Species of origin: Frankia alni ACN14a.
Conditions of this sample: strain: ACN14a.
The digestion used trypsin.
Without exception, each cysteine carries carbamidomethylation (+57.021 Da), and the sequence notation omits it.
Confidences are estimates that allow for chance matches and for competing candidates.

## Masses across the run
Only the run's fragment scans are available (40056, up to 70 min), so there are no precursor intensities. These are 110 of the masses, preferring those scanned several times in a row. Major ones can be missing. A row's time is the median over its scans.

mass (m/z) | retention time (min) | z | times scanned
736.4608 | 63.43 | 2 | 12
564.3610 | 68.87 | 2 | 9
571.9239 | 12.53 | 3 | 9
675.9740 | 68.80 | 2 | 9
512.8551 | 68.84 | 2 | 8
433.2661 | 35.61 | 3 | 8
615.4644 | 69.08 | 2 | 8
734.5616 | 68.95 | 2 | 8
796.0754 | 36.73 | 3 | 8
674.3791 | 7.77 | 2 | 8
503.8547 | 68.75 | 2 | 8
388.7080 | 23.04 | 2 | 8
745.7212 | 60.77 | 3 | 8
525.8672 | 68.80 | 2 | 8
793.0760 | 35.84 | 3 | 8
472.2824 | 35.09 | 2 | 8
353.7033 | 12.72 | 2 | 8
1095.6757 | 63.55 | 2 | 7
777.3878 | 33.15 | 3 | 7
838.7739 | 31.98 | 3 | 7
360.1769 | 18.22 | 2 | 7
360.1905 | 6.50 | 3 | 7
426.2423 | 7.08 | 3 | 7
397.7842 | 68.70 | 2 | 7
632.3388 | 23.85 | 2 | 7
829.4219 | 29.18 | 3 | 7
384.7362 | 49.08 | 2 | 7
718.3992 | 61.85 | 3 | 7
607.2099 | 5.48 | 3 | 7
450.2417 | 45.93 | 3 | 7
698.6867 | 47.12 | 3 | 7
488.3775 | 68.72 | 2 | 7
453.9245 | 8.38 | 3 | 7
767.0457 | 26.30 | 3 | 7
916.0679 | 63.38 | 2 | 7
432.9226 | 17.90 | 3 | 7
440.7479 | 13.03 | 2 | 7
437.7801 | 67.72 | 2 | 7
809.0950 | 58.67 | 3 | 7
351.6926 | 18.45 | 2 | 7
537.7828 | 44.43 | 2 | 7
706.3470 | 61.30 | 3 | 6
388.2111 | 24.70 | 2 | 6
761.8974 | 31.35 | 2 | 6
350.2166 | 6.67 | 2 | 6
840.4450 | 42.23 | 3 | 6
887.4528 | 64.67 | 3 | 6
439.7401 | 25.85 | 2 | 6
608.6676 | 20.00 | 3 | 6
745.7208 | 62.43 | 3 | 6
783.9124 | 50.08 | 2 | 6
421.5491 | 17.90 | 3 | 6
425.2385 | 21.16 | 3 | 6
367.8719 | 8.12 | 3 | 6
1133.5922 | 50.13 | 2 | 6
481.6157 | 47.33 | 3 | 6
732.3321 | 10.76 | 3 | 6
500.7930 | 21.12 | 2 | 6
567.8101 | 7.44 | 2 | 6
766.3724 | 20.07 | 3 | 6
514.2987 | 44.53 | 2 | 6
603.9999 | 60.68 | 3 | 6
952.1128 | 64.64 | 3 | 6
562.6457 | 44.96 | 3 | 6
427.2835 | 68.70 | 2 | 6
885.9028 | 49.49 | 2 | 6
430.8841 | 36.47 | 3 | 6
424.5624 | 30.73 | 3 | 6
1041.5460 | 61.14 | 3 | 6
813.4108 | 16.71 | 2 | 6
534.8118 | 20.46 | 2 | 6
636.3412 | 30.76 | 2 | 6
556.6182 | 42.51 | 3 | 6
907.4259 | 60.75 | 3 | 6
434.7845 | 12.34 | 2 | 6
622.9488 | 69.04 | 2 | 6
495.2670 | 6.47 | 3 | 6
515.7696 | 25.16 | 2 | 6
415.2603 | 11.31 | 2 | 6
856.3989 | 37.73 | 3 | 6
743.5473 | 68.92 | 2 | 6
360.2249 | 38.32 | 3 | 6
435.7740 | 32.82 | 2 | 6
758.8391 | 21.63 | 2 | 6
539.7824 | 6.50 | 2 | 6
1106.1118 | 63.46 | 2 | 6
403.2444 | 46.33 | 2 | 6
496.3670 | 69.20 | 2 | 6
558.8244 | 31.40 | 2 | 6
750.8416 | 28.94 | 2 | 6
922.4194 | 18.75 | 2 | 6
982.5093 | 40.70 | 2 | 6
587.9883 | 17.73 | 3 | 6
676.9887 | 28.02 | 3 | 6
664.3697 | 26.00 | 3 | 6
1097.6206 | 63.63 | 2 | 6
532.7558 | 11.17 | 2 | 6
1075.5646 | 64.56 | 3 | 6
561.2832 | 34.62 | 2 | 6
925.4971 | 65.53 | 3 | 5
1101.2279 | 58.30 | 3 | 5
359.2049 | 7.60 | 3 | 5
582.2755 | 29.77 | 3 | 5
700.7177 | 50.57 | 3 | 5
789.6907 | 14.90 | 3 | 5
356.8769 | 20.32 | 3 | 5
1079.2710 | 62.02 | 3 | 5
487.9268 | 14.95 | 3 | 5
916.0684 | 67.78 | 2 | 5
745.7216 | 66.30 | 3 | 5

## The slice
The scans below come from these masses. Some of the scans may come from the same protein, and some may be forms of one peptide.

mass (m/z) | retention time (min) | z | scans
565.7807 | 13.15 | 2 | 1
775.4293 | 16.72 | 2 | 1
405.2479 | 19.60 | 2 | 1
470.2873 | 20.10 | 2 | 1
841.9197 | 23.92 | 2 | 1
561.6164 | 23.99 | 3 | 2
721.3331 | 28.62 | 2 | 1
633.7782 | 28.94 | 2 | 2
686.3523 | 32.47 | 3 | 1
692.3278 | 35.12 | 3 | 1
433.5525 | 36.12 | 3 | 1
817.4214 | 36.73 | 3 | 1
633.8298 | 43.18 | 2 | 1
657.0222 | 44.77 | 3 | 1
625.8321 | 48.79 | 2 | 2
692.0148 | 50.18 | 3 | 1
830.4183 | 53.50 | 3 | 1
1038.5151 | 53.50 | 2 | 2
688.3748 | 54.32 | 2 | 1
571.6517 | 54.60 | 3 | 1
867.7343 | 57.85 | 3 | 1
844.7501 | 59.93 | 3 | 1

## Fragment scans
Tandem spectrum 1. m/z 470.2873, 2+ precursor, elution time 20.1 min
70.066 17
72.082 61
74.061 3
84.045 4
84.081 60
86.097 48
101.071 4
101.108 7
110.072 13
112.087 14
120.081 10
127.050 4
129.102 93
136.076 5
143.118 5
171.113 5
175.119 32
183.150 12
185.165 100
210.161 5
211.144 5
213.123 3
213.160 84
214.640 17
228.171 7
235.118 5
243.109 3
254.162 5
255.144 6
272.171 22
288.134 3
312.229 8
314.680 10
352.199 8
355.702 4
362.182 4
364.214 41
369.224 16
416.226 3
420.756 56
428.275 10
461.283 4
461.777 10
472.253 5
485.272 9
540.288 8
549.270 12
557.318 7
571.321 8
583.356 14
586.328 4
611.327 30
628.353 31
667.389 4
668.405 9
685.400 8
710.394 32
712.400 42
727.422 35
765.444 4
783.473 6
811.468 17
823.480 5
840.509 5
Interpretation: KVELTPPR [highly likely, 90%]
From: Type III pantothenate kinase (coaX, Q0RB90)
Peak identities: 70.066 immonium P; 72.082 immonium V; 74.061 immonium T; 84.045 immonium E-18; 84.081 immonium K-17; 86.097 immonium L/I; 101.108 a1; 112.087 immonium R-17; 175.119 y1; 210.161 b2-18; 211.144 b2-17; 228.171 b2; 254.162 y2-18; 255.144 y2-17; 272.171 y2; 352.199 y3-17; 369.224 y3; 461.283 prec-18(2+); 461.777 prec-17(2+); 583.356 y5; 668.405 b6; 712.400 y6; 765.444 b7; 811.468 y7

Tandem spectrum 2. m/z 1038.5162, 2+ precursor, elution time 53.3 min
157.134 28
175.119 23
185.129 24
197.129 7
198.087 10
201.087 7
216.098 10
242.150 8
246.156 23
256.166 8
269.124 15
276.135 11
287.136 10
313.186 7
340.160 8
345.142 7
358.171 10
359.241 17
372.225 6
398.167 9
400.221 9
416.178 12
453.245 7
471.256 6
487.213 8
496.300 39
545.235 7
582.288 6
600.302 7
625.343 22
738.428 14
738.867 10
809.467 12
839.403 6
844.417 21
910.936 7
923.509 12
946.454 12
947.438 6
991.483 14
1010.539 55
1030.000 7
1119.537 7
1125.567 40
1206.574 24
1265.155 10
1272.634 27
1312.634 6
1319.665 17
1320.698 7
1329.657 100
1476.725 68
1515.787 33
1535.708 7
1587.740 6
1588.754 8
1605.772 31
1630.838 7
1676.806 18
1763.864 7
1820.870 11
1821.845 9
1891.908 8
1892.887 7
Interpretation: AIAGSAEFGFDSNALEHLAR [almost certain, 99%]
From: Uridylate kinase (pyrH, Q0RBL9)
Peak identities: 157.134 a2; 175.119 y1; 185.129 b2; 198.087 internal AGS-18; 201.087 internal AE; 216.098 internal AGS; 242.150 internal IAG; 246.156 y2; 256.166 b3; 287.136 internal AGSA; 313.186 b4; 345.142 internal GSAE; 359.241 y3; 372.225 a5; 400.221 b5; 453.245 b6-18; 471.256 b6; 496.300 y4; 582.288 b7-18; 600.302 b7; 625.343 y5; 738.428 y6; 738.867 y13(2+); 809.467 y7; 910.936 y17(2+); 923.509 y8; 946.454 y18(2+); 1010.539 y9; 1030.000 prec-17(2+); 1125.567 y10; 1272.634 y11; 1312.634 y12-17; 1329.657 y12; 1476.725 y13; 1588.754 y14-17; 1605.772 y14; 1676.806 y15; 1820.870 y17; 1891.908 y18

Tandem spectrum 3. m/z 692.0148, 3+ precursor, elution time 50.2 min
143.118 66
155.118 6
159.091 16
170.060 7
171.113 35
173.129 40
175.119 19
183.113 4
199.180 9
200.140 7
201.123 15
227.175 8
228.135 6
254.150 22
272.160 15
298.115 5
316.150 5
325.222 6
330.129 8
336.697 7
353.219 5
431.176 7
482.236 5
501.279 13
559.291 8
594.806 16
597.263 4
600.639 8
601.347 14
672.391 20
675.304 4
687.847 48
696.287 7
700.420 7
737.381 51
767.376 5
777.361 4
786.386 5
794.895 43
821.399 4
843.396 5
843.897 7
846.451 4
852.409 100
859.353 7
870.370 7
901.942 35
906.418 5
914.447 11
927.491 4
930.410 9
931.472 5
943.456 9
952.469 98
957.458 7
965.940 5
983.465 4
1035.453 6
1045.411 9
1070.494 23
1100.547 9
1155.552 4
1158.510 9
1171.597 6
Interpretation: AVTVDDVWASVGSDNLNRR [almost certain, 99%]
From: PLD phosphodiesterase domain-containing protein (FRAAL1744, Q0RPY2)
Peak identities: 143.118 a2; 159.091 immonium W; 171.113 b2; 173.129 internal VT-28; 175.119 y1; 183.113 internal VT-18; 200.140 internal NL-28; 201.123 internal VT; 228.135 internal NL; 254.150 b3-18; 272.160 b3; 316.150 internal TVD; 330.129 internal VDD; 336.697 y5(2+); 353.219 b4-18; 431.176 internal TVDD; 559.291 y10(2+); 594.806 y11(2+); 672.391 y5; 687.847 y12(2+); 737.381 y13(2+); 786.386 y14-17(2+); 794.895 y14(2+); 843.396 y15-18(2+); 843.897 y15-17(2+); 852.409 y15(2+); 901.942 y16(2+); 914.447 y8-17; 931.472 y8; 943.456 y17-18(2+); 952.469 y17(2+); 1100.547 y10-17
Probable second peptide in the scan: WQSLSWDYSGR (2+, m/z 692.81): 482.236 y4; 597.263 y5; 870.370 y7; 1070.494 y9

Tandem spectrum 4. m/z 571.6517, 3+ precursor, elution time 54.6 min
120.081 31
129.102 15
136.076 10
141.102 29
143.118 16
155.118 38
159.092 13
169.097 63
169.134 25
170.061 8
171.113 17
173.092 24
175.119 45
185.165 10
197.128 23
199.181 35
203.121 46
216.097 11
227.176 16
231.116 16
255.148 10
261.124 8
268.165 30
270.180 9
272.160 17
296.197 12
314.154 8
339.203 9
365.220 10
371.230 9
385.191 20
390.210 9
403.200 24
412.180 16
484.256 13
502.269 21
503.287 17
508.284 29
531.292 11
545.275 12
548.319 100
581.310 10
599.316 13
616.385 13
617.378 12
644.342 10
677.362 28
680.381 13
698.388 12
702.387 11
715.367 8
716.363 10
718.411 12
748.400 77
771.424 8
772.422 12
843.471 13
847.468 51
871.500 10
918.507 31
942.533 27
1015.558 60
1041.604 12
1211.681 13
Interpretation: VMTAVPVPAVAEPYIR [almost certain, 99%]
From: Uridylate kinase (pyrH, Q0RBL9)
Peak identities: 136.076 immonium Y; 141.102 internal PA-28; 143.118 internal AV-28; 169.097 internal PA; 169.134 internal VP-28; 171.113 internal AV; 173.092 internal TA; 175.119 y1; 197.128 internal VP; 203.121 a2; 231.116 b2; 261.124 internal PY; 268.165 internal AVP; 272.160 internal TAV; 296.197 internal VPV; 314.154 b3-18; 339.203 internal PAVA; 365.220 internal PVPA; 385.191 b4-18; 403.200 b4; 484.256 b5-18; 502.269 b5; 508.284 y9(2+); 531.292 y4-17; 548.319 y4; 581.310 b6-18; 677.362 y5; 680.381 b7-18; 698.388 b7; 748.400 y6; 847.468 y7; 918.507 y8; 1015.558 y9; 1211.681 y11

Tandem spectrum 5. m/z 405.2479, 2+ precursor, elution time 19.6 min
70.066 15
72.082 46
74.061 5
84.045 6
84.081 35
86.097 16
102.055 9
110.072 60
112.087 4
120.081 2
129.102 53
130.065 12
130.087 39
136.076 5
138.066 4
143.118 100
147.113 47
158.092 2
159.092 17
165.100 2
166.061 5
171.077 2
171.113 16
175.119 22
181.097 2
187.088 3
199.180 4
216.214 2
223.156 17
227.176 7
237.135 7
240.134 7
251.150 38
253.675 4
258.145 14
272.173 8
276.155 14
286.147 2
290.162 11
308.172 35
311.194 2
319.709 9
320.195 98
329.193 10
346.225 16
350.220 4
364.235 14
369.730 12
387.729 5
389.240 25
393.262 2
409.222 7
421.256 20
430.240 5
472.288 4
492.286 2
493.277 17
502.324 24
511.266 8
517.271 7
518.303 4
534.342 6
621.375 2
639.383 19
Interpretation: AVHLLEK [almost certain, 99%]
From: Uridylate kinase (pyrH, Q0RBL9)
Peak identities: 72.082 immonium V; 84.045 immonium E-18; 84.081 immonium K-17; 86.097 immonium L/I; 102.055 immonium E; 110.072 immonium H; 129.102 y1-18; 130.087 y1-17; 143.118 a2; 147.113 y1; 171.113 b2; 199.180 internal LL-28; 223.156 internal HL-28; 227.176 internal LL; 237.135 internal VH; 251.150 internal HL; 258.145 y2-18; 276.155 y2; 290.162 b3-18; 308.172 b3; 320.195 y5(2+); 350.220 internal VHL; 364.235 internal HLL; 369.730 y6(2+); 389.240 y3; 393.262 a4; 421.256 b4; 493.277 internal HLLE; 502.324 y4; 534.342 b5; 621.375 y5-18; 639.383 y5

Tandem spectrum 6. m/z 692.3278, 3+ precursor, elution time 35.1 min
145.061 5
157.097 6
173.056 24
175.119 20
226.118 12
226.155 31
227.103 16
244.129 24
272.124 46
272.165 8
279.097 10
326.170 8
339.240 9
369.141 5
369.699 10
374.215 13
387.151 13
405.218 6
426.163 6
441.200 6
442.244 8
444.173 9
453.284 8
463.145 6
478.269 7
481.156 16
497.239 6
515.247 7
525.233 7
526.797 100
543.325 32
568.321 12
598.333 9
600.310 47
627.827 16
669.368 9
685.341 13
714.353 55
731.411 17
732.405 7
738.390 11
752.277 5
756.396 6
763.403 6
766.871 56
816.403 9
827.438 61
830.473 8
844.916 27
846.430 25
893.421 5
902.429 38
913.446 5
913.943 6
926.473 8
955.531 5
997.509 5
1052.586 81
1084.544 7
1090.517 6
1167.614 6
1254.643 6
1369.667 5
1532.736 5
Interpretation: DGVDGVYDSDPKINPEAQR [almost certain, 99%]
From: Uridylate kinase (pyrH, Q0RBL9)
Peak identities: 145.061 a2; 157.097 internal GV; 173.056 b2; 175.119 y1; 226.155 internal PK; 227.103 internal PE; 244.129 a3; 272.124 b3; 279.097 internal YD; 339.240 internal PKI; 369.141 b4-18; 374.215 y3; 387.151 b4; 405.218 y7-18(2+); 426.163 b5-18; 444.173 b5; 453.284 internal PKIN; 478.269 y8(2+); 481.156 internal YDSD; 525.233 b6-18; 526.797 y9(2+); 600.310 y5; 627.827 y11(2+); 685.341 y12(2+); 714.353 y6; 766.871 y13(2+); 816.403 y14(2+); 827.438 y7; 844.916 y15(2+); 893.421 y16-18(2+); 902.429 y16(2+); 955.531 y8; 1052.586 y9; 1167.614 y10; 1254.643 y11; 1369.667 y12; 1532.736 y13

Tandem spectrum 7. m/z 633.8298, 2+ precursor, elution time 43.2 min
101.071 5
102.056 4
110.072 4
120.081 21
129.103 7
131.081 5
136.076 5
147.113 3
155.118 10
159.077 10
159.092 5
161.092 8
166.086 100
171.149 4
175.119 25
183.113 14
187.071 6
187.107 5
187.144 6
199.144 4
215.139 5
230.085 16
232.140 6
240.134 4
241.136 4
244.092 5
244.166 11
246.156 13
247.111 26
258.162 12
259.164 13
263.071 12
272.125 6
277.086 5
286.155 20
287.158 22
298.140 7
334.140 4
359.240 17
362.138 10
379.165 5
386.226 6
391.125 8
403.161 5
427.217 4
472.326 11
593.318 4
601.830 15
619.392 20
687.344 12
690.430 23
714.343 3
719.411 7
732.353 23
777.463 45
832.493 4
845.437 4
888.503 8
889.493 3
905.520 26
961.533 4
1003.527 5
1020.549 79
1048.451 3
Interpretation: VM(ox)DQSAFILAR [almost certain, 99%]
From: Uridylate kinase (pyrH, Q0RBL9)
Peak identities: 101.071 immonium Q; 120.081 immonium F; 131.081 internal SA-28; 159.077 internal SA; 175.119 y1; 183.113 b2-64; 244.092 internal DQ; 246.156 y2; 247.111 b2; 263.071 internal M(ox)D; 298.140 b3-64; 334.140 a3; 359.240 y3; 362.138 b3; 391.125 internal M(ox)DQ; 472.326 y4; 601.830 prec-64(2+); 619.392 y5; 690.430 y6; 777.463 y7; 905.520 y8; 1003.527 y9-17; 1020.549 y9

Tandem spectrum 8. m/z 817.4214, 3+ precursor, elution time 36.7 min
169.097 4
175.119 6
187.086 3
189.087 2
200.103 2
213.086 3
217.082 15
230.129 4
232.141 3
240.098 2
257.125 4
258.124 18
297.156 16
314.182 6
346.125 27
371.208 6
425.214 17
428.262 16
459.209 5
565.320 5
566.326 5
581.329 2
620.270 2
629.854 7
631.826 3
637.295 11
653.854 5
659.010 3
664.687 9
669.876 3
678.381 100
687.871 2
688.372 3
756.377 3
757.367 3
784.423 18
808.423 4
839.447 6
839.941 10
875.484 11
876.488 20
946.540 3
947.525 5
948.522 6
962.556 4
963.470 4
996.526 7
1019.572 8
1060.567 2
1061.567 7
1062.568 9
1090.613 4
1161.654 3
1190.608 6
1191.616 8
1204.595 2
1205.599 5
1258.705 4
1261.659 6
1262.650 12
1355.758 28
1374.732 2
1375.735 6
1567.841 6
Interpretation: TDELPAQQPDPPAAGPHNVQVLR [almost certain, 99%]
From: PLD phosphodiesterase domain-containing protein (FRAAL1744, Q0RPY2)
Peak identities: 169.097 internal PA; 175.119 y1; 189.087 a2; 200.103 internal AQ; 213.086 internal PD; 217.082 b2; 257.125 internal QQ; 297.156 internal PAQ; 346.125 b3; 425.214 internal PAQQ; 459.209 b4; 581.329 y11(2+); 629.854 y12(2+); 637.295 internal PAQQPD; 678.381 y13(2+); 784.423 y15(2+); 839.447 y16-18(2+); 839.941 y16-17(2+); 962.556 y8; 996.526 y19(2+); 1019.572 y9; 1090.613 y10; 1161.654 y11; 1258.705 y12; 1355.758 y13; 1567.841 y15
Probable second peptide in the scan: AWLAENAPNVHPVGR (2+, m/z 815.93): 232.141 y2; 258.124 b2; 371.208 b3; 428.262 y4; 565.320 y5; 875.484 y8; 1060.567 y10

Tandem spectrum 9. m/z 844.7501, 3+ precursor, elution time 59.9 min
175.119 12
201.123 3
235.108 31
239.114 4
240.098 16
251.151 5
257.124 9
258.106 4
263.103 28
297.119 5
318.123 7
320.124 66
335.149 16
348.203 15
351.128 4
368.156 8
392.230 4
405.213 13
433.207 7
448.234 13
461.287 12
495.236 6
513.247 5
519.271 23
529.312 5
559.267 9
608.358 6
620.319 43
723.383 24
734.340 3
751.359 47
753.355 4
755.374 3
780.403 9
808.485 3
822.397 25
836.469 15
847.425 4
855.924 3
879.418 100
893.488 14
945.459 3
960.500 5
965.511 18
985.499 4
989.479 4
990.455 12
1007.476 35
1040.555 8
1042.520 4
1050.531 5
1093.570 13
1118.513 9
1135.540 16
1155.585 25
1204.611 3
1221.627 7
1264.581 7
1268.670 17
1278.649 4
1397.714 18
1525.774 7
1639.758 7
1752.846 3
Interpretation: DFGIPLHIFDIEQQGAMTAICR [almost certain, 99%]
From: Uridylate kinase (pyrH, Q0RBL9)
Peak identities: 175.119 y1; 235.108 a2; 251.151 internal LH; 257.124 internal QQ; 263.103 b2; 318.123 y2-17; 320.124 b3; 335.149 y2; 348.203 internal PLH; 405.213 a4; 433.207 b4; 448.234 y3; 461.287 internal IPLH; 495.236 y9-18(2+); 513.247 internal HIFD; 519.271 y4; 559.267 y10-18(2+); 608.358 internal PLHIF; 620.319 y5; 723.383 internal PLHIFD; 734.340 y6-17; 751.359 y6; 780.403 b7; 822.397 y7; 855.924 b15(2+); 879.418 y8; 893.488 b8; 945.459 y16(2+); 990.455 y9-17; 1007.476 y9; 1040.555 b9; 1050.531 y18(2+); 1118.513 y10-17; 1135.540 y10; 1155.585 b10; 1264.581 y11; 1268.670 b11; 1397.714 b12; 1525.774 b13; 1639.758 y14; 1752.846 y15

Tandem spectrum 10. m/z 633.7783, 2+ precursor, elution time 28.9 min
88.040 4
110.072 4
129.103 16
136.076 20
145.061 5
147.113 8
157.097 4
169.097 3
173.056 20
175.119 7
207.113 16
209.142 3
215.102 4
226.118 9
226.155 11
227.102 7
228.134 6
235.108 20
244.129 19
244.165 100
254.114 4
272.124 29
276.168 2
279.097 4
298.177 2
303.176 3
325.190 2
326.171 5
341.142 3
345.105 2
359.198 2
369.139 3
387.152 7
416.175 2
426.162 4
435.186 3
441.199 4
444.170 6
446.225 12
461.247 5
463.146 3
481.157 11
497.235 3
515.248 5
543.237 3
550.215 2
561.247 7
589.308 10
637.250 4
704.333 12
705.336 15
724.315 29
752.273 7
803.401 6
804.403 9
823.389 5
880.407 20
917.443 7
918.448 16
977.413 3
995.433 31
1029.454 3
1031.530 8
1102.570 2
Relative to scan 6, the neutral mass is about 808.42 Da lighter. Recurring here: scan 6's b2, b3, b4 and b5. Moved by the same mass: that scan's y8 to 147.113 (y1 here), y9 to 244.165 (y2 here), y11 to 446.225 (y4 here), y12 to 561.247 (y5 here), y13 to 724.315 (y6 here).
Interpretation: DGVDGVYDSDPK [almost certain, 99%]
From: Uridylate kinase (pyrH, Q0RBL9)
Peak identities: 88.040 a1; 129.103 y1-18; 136.076 immonium Y; 145.061 a2; 147.113 y1; 157.097 internal GV; 173.056 b2; 215.102 internal VD; 226.155 y2-18; 244.129 a3; 244.165 y2; 254.114 b3-18; 272.124 b3; 279.097 internal YD; 369.139 b4-18; 387.152 b4; 416.175 a5; 426.162 b5-18; 435.186 internal DGVY; 444.170 b5; 446.225 y4; 481.157 internal YDSD; 515.248 a6; 543.237 b6; 561.247 y5; 724.315 y6; 823.389 y7; 880.407 y8; 977.413 y9-18; 995.433 y9
Probable second peptide in the scan: YALNVDQGQTR (2+, m/z 632.82): 175.119 y1; 235.108 b2; 276.168 y2; 461.247 y4; 589.308 y5; 704.333 y6; 803.401 y7; 917.443 y8

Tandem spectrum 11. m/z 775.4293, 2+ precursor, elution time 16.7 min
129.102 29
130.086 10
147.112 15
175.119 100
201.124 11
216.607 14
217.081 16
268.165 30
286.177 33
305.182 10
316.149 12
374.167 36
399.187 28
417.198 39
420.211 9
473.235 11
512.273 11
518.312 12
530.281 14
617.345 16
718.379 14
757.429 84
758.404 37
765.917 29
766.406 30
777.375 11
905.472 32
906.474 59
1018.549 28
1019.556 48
Interpretation: ISDTIIKNDKDSAK at M+2 [highly likely, 90%]
From: DUF8175 domain-containing protein (FRAAL0038, Q0RUL8)
Peak identities: 129.102 y1-18; 130.086 y1-17; 147.112 y1; 201.124 b2; 305.182 y3; 316.149 b3; 399.187 b4-18; 417.198 b4; 420.211 y4; 512.273 b5-18; 530.281 b5; 765.917 prec-17(2+); 777.375 y7; 905.472 y8; 906.474 y8 13C; 1018.549 y9; 1019.556 y9 13C

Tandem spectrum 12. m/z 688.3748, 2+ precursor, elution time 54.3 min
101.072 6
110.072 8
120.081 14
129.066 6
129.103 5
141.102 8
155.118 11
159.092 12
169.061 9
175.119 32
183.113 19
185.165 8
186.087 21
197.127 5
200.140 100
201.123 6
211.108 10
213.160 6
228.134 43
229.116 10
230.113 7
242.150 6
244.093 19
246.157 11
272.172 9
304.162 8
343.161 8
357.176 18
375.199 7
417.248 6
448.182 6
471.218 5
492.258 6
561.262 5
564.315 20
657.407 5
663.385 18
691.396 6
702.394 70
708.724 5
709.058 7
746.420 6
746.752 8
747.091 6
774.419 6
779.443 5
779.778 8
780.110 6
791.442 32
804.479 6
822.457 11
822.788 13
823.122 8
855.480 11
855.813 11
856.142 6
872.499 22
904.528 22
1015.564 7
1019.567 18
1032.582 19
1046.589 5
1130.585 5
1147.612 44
Interpretation: INEFGIPIGYPR [highly likely, 95%]
From: DUF8175 domain-containing protein (FRAAL0038, Q0RUL8)
Peak identities: 120.081 immonium F; 175.119 y1; 200.140 a2; 211.108 b2-17; 228.134 b2; 244.093 internal NE; 272.172 y2; 357.176 b3; 448.182 internal NEFG; 492.258 y4; 561.262 b5; 702.394 y6; 855.480 y8-17; 872.499 y8; 1019.567 y9
Probable second peptide in the scan: NIDQLQVFIER (2+, m/z 687.87): 304.162 y2; 343.161 b3; 417.248 y3; 471.218 b4; 564.315 y4; 663.385 y5; 791.442 y6; 904.528 y7; 1032.582 y8; 1147.612 y9

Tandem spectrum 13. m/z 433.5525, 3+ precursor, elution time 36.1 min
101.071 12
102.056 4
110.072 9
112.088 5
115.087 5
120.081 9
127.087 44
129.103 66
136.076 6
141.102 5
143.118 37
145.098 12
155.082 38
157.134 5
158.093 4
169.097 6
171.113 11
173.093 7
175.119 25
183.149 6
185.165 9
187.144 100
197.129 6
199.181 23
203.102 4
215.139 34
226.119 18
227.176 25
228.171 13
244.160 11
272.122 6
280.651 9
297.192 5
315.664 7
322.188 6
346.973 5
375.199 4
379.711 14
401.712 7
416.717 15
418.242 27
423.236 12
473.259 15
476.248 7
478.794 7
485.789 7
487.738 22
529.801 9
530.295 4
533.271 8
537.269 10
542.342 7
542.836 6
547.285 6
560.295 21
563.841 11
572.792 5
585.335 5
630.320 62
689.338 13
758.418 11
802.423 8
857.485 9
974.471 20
Interpretation: GPAVGDLEHTFR [almost certain, 99%]
From: PLD phosphodiesterase domain-containing protein (FRAAL1744, Q0RPY2)
Peak identities: 102.056 immonium E; 110.072 immonium H; 112.088 immonium R-17; 120.081 immonium F; 127.087 a2; 155.082 b2; 158.093 y1-17; 175.119 y1; 226.119 b3; 280.651 y4(2+); 322.188 y2; 401.712 y6(2+); 423.236 y3; 487.738 y8(2+); 537.269 y9(2+); 560.295 y4; 572.792 y10(2+); 689.338 y5; 802.423 y6; 974.471 y8
Probable second peptide in the scan: TLILVKPDGVSR (3+, m/z 433.27): 215.139 b2; 418.242 y4; 533.271 y5; 630.320 y6; 758.418 y7; 857.485 y8

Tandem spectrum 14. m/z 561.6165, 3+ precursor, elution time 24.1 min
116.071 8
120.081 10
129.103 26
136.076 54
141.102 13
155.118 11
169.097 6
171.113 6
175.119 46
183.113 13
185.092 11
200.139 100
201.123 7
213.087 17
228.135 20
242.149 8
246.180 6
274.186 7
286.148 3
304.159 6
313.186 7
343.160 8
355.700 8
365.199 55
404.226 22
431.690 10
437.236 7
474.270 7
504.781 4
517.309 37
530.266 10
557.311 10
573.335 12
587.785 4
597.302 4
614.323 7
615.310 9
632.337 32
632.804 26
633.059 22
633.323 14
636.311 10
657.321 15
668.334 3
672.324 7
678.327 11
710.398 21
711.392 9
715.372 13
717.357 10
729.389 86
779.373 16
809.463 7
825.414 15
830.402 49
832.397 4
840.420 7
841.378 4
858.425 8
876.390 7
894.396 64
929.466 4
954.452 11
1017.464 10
Interpretation: LKDAGDGPAEPDITQR [almost certain, 99%]
From: DUF8175 domain-containing protein (FRAAL0038, Q0RUL8)
Peak identities: 175.119 y1; 286.148 y2-17; 365.199 y6(2+); 404.226 y3; 517.309 y4; 614.323 y5-18; 615.310 y5-17; 632.337 y5; 657.321 b7; 729.389 y6; 825.414 b9; 840.420 y7-18; 858.425 y7; 929.466 y8; 954.452 b10

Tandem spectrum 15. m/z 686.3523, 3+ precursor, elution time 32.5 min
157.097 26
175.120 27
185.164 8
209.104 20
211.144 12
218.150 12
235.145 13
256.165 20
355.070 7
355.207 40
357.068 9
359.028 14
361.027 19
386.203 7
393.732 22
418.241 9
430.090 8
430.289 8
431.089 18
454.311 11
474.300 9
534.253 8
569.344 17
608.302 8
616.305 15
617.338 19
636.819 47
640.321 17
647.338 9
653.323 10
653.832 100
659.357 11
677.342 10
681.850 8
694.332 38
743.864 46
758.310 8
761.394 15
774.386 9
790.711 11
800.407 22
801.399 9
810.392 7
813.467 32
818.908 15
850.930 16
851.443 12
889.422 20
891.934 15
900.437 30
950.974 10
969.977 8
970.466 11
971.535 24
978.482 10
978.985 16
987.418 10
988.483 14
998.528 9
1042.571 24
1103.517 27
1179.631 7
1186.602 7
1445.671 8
Interpretation: VGVYDVENHAGTPVYVHAK at M+2 [almost certain, 99%]
From: PLD phosphodiesterase domain-containing protein (FRAAL1744, Q0RPY2)
Peak identities: 157.097 b2; 218.150 y2; 256.165 b3; 355.207 y3; 534.253 b5; 617.338 y5; 647.338 y12(2+); 761.394 y14(2+); 801.399 b15(2+); 810.392 y15-17(2+); 813.467 y7; 818.908 y15(2+); 850.930 b16(2+); 891.934 y16-17(2+); 900.437 y16(2+); 969.977 y18-17(2+); 971.535 y9; 978.482 y18(2+); 978.985 y18(2+) 13C; 1042.571 y10; 1179.631 y11

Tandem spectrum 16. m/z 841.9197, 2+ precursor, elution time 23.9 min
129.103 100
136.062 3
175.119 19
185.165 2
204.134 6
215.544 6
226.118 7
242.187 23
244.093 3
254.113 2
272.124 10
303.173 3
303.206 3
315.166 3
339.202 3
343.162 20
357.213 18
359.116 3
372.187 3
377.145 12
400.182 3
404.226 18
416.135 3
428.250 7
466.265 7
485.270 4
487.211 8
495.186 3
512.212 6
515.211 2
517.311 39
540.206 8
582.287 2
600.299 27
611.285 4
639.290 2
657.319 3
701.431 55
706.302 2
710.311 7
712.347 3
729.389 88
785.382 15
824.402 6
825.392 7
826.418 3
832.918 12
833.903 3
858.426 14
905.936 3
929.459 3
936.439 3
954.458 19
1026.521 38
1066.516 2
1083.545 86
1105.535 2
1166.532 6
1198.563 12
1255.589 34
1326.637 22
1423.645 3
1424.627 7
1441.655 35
Same neutral mass as scan 14, in a different charge state and at about the same time. The peaks in common include that scan's b7, b10, y1, y3, y4, y6, y7 and y8.
Interpretation: LKDAGDGPAEPDITQR [almost certain, 99%]
From: DUF8175 domain-containing protein (FRAAL0038, Q0RUL8)
Peak identities: 175.119 y1; 226.118 internal GPA; 242.187 b2; 244.093 internal DAG; 303.173 y2; 315.166 internal KDA; 339.202 b3-18; 357.213 b3; 372.187 internal KDAG; 404.226 y3; 428.250 b4; 485.270 b5; 517.311 y4; 582.287 b6-18; 600.299 b6; 657.319 b7; 729.389 y6; 785.382 y15(2+); 832.918 prec-18(2+); 858.426 y7; 929.459 y8; 936.439 b10-18; 954.458 b10; 1026.521 y9; 1066.516 y10-17; 1083.545 y10; 1166.532 b12; 1198.563 y11; 1255.589 y12; 1326.637 y13; 1423.645 y14-18; 1424.627 y14-17; 1441.655 y14

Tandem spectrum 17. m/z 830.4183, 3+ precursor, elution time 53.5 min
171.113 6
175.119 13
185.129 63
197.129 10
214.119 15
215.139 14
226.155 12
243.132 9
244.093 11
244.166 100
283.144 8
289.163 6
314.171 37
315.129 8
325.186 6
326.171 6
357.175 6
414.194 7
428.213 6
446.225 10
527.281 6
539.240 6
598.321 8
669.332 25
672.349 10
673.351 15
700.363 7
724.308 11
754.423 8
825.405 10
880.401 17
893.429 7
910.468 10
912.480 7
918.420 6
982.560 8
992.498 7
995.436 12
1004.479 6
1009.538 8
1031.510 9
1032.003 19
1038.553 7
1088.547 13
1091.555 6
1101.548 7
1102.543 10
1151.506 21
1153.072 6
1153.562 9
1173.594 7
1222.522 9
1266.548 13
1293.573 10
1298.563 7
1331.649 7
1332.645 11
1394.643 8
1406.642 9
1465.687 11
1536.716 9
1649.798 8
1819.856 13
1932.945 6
Relative to scan 10, this peptide measures about 1222.69 Da heavier. Shared peaks include scan 10's y2, y4, y6, y8 and y9.
Interpretation: ALELGADAVLAAKDGVDGVYDSDPK [almost certain, 99%]
From: Uridylate kinase (pyrH, Q0RBL9)
Peak identities: 171.113 internal LG; 185.129 b2; 215.139 internal LE-28; 226.155 y2-18; 243.132 internal LE; 244.093 internal GAD; 244.166 y2; 314.171 b3; 315.129 internal GADA; 357.175 internal LGAD; 428.213 y4-18; 446.225 y4; 539.240 y10-17(2+); 724.308 y6; 825.405 y16(2+); 880.401 y8; 910.468 y18(2+); 995.436 y9; 1032.003 y21(2+); 1088.547 y22(2+); 1151.506 y11; 1153.072 y23(2+); 1266.548 y12; 1394.643 y13; 1465.687 y14; 1536.716 y15; 1649.798 y16

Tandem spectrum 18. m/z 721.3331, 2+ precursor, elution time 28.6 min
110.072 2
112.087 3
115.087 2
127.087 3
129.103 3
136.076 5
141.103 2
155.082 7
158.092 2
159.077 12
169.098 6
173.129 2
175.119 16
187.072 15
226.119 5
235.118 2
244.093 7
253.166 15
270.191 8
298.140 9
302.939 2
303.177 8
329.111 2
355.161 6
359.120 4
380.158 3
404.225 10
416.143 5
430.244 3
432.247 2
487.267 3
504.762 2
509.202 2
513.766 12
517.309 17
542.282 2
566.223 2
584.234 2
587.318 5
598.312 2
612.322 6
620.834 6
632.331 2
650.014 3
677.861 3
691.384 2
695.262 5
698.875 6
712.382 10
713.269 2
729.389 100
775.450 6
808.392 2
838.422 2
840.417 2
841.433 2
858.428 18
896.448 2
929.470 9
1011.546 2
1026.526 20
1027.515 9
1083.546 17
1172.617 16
Against scan 16, the neutral mass is about 241.17 Da lighter. The peaks in common include scan 16's y2, y3, y4, y6, y7, y8, y9 and y10. Shifted by that mass: that scan's b4 to 187.072 (b2 here), b5 to 244.093 (b3 here), b6 to 359.120 (b4 here), b7 to 416.143 (b5 here), b10 to 713.269 (b8 here).
Interpretation: DAGDGPAEPDITQR [almost certain, 99%]
From: DUF8175 domain-containing protein (FRAAL0038, Q0RUL8)
Peak identities: 112.087 immonium R-17; 127.087 internal GP-28; 141.103 internal PA-28; 155.082 internal GP; 158.092 y1-17; 159.077 a2; 169.098 internal PA; 175.119 y1; 187.072 b2; 226.119 internal GPA; 244.093 b3; 298.140 internal PAE; 303.177 y2; 355.161 internal GPAE; 359.120 b4; 404.225 y3; 416.143 b5; 504.762 y9-18(2+); 513.766 y9(2+); 517.309 y4; 542.282 y10(2+); 566.223 b7-18; 584.234 b7; 632.331 y5; 695.262 b8-18; 713.269 b8; 729.389 y6; 840.417 y7-18; 858.428 y7; 929.470 y8; 1026.526 y9; 1083.546 y10

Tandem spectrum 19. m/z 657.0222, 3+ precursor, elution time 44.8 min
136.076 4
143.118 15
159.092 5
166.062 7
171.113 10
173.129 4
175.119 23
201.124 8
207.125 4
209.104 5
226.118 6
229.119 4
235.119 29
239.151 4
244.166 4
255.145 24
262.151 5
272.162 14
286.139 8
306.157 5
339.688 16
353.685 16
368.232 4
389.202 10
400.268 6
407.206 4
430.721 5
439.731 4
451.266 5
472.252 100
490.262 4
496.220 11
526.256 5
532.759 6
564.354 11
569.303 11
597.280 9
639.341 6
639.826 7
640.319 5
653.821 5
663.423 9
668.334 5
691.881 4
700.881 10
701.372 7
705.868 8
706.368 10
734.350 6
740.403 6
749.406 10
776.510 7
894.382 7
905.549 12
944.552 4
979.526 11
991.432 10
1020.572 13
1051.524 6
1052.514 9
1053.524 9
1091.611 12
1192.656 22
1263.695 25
Interpretation: VRTDPHATADELVLLYR [almost certain, 99%]
From: Type III pantothenate kinase (coaX, Q0RB90)
Peak identities: 136.076 immonium Y; 175.119 y1; 207.125 internal PH-28; 209.104 internal HA; 235.119 internal PH; 239.151 b2-17; 306.157 internal PHA; 353.685 b6(2+); 389.202 b7(2+); 407.206 internal PHAT; 430.721 b8-18(2+); 439.731 b8(2+); 451.266 y3; 472.252 b4; 532.759 b10(2+); 564.354 y4; 569.303 b5; 597.280 b11(2+); 653.821 b12(2+); 663.423 y5; 691.881 y12-18(2+); 700.881 y12(2+); 706.368 b6; 740.403 y13-18(2+); 749.406 y13(2+); 776.510 y6; 905.549 y7; 1020.572 y8; 1091.611 y9; 1192.656 y10; 1263.695 y11

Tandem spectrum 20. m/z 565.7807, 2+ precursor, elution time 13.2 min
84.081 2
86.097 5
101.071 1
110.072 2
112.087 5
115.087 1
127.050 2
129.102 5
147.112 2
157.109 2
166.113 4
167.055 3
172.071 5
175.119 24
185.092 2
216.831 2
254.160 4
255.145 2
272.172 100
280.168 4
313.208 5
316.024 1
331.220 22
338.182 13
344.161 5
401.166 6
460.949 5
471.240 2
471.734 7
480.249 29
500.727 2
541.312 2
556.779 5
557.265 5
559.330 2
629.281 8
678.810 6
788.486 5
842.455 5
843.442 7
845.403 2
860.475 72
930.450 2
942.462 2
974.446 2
Interpretation: GNPSTDLDRR [more likely than not, 80%]
From: PLD phosphodiesterase domain-containing protein (FRAAL1744, Q0RPY2), if the peptide is right
Peak identities: 86.097 immonium L/I; 112.087 immonium R-17; 157.109 y1-18; 172.071 b2; 175.119 y1; 313.208 y2-18; 331.220 y2; 401.166 internal PSTD; 471.240 y8-18(2+); 471.734 y8-17(2+); 480.249 y8(2+); 556.779 prec-18(2+); 557.265 prec-17(2+); 559.330 y4; 629.281 internal PSTDLD; 845.403 y7-17; 942.462 y8-17

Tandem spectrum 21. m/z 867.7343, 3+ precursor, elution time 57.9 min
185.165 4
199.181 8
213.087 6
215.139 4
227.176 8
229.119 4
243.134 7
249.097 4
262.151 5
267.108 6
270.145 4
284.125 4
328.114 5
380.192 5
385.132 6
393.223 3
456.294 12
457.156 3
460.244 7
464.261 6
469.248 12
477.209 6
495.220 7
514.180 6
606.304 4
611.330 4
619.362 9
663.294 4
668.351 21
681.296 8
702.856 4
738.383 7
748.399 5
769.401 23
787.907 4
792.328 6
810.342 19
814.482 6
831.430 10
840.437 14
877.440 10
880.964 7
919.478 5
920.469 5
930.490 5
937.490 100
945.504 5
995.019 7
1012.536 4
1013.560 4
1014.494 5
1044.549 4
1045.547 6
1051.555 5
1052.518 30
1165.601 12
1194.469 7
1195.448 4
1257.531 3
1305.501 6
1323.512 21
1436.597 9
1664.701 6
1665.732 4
Interpretation: EHLDWEGPDDELLDPATGFAAFR [almost certain, 99%]
From: PLD phosphodiesterase domain-containing protein (FRAAL1744, Q0RPY2)
Peak identities: 199.181 internal LL-28; 213.087 internal PD; 215.139 internal EL-28; 227.176 internal LL; 229.119 internal LD; 243.134 internal EL; 249.097 b2-18; 267.108 b2; 270.145 internal PAT; 284.125 internal EGP; 328.114 internal PDD; 380.192 b3; 385.132 internal GPDD; 393.223 y3; 457.156 internal PDDE; 460.244 y9-18(2+); 464.261 y4; 469.248 y9(2+); 477.209 b4-18; 495.220 b4; 611.330 y5; 663.294 b5-18; 668.351 y6; 681.296 b5; 769.401 y7; 792.328 b6-18; 810.342 b6; 840.437 y8; 919.478 y9-18; 920.469 y9-17; 937.490 y9; 1052.518 y10; 1165.601 y11; 1194.469 b10; 1305.501 b11-18; 1323.512 b11; 1436.597 b12; 1664.701 b14

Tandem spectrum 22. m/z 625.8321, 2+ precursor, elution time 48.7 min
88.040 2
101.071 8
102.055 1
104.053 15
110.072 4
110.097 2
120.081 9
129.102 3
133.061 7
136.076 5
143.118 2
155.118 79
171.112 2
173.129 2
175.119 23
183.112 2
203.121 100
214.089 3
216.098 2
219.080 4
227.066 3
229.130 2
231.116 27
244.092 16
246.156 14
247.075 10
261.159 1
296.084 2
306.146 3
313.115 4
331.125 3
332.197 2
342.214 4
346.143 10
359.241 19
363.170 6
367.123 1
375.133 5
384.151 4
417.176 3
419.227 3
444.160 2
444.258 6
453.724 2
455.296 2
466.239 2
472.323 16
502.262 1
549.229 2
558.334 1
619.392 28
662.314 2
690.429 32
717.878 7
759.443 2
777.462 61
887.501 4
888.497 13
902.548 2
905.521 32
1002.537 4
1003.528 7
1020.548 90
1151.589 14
Against scan 7, this peptide measures about 16.00 Da lighter. Shared peaks include that scan's y2, y3, y4, y5, y6, y7, y8 and y9. Moved by the same mass: scan 7's b2 to 231.116, b3 to 346.143.
Interpretation: VMDQSAFILAR [almost certain, 99%]
From: Uridylate kinase (pyrH, Q0RBL9)
Peak identities: 88.040 immonium D; 101.071 immonium Q; 104.053 immonium M; 120.081 immonium F; 175.119 y1; 203.121 a2; 216.098 internal QS; 219.080 internal MD-28; 229.130 y2-17; 231.116 b2; 244.092 internal DQ; 246.156 y2; 247.075 internal MD; 261.159 internal FI; 306.146 internal SAF; 313.115 internal DQS-18; 331.125 internal DQS; 332.197 internal AFI; 342.214 y3-17; 346.143 b3; 359.241 y3; 375.133 internal MDQ; 419.227 internal SAFI; 444.258 y8-18(2+); 455.296 y4-17; 472.323 y4; 502.262 y9-17(2+); 619.392 y5; 690.429 y6; 777.462 y7; 888.497 y8-17; 905.521 y8; 1002.537 y9-18; 1003.528 y9-17; 1020.548 y9; 1151.589 y10

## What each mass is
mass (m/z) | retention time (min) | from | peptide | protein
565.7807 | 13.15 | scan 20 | GNPSTDLDRR (uncertain) | PLD phosphodiesterase domain-containing protein (Q0RPY2), if the peptide is right
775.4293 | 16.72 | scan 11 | ISDTIIKNDKDSAK at M+2 | DUF8175 domain-containing protein (Q0RUL8)
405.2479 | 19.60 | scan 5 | AVHLLEK | pyrH
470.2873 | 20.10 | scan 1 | KVELTPPR | coaX
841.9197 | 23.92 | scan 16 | LKDAGDGPAEPDITQR | DUF8175 domain-containing protein (Q0RUL8)
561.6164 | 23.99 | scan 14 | LKDAGDGPAEPDITQR | DUF8175 domain-containing protein (Q0RUL8)
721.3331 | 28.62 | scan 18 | DAGDGPAEPDITQR | DUF8175 domain-containing protein (Q0RUL8)
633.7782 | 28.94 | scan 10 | DGVDGVYDSDPK | pyrH
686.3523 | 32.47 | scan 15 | VGVYDVENHAGTPVYVHAK at M+2 | PLD phosphodiesterase domain-containing protein (Q0RPY2)
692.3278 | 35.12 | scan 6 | DGVDGVYDSDPKINPEAQR | pyrH
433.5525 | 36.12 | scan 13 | GPAVGDLEHTFR | PLD phosphodiesterase domain-containing protein (Q0RPY2)
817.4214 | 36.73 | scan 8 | TDELPAQQPDPPAAGPHNVQVLR | PLD phosphodiesterase domain-containing protein (Q0RPY2)
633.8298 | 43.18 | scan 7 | VM(ox)DQSAFILAR | pyrH
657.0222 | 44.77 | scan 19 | VRTDPHATADELVLLYR | coaX
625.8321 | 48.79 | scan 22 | VMDQSAFILAR | pyrH
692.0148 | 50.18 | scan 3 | AVTVDDVWASVGSDNLNRR | PLD phosphodiesterase domain-containing protein (Q0RPY2)
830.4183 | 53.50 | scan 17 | ALELGADAVLAAKDGVDGVYDSDPK | pyrH
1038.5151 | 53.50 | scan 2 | AIAGSAEFGFDSNALEHLAR | pyrH
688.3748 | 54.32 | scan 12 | INEFGIPIGYPR | DUF8175 domain-containing protein (Q0RUL8)
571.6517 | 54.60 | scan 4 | VMTAVPVPAVAEPYIR | pyrH
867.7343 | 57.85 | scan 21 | EHLDWEGPDDELLDPATGFAAFR | PLD phosphodiesterase domain-containing protein (Q0RPY2)
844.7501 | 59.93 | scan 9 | DFGIPLHIFDIEQQGAMTAICR | pyrH

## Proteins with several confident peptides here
- Scans 1 and 19: 2 peptides of Type III pantothenate kinase (coaX, Q0RB90). These scans cover residues 28-44 and 166-173 of its 250 residues.
- Scans 2, 4, 5, 6, 7, 9, 10, 17 and 22: 8 peptides of Uridylate kinase (pyrH, Q0RBL9). These scans cover residues 15-34, 100-115, 118-124, 149-180 and 196-228 of its 256 residues.
- Scans 3, 8, 13, 15 and 21: 5 peptides of PLD phosphodiesterase domain-containing protein (FRAAL1744, Q0RPY2). These scans cover residues 244-255, 284-306, 407-444 and 490-512 of its 574 residues. Scan 20 may belong here too.
- Scans 11, 12, 14, 16 and 18: 4 peptides of DUF8175 domain-containing protein (FRAAL0038, Q0RUL8). These scans cover residues 95-106, 149-162 and 235-250 of its 265 residues.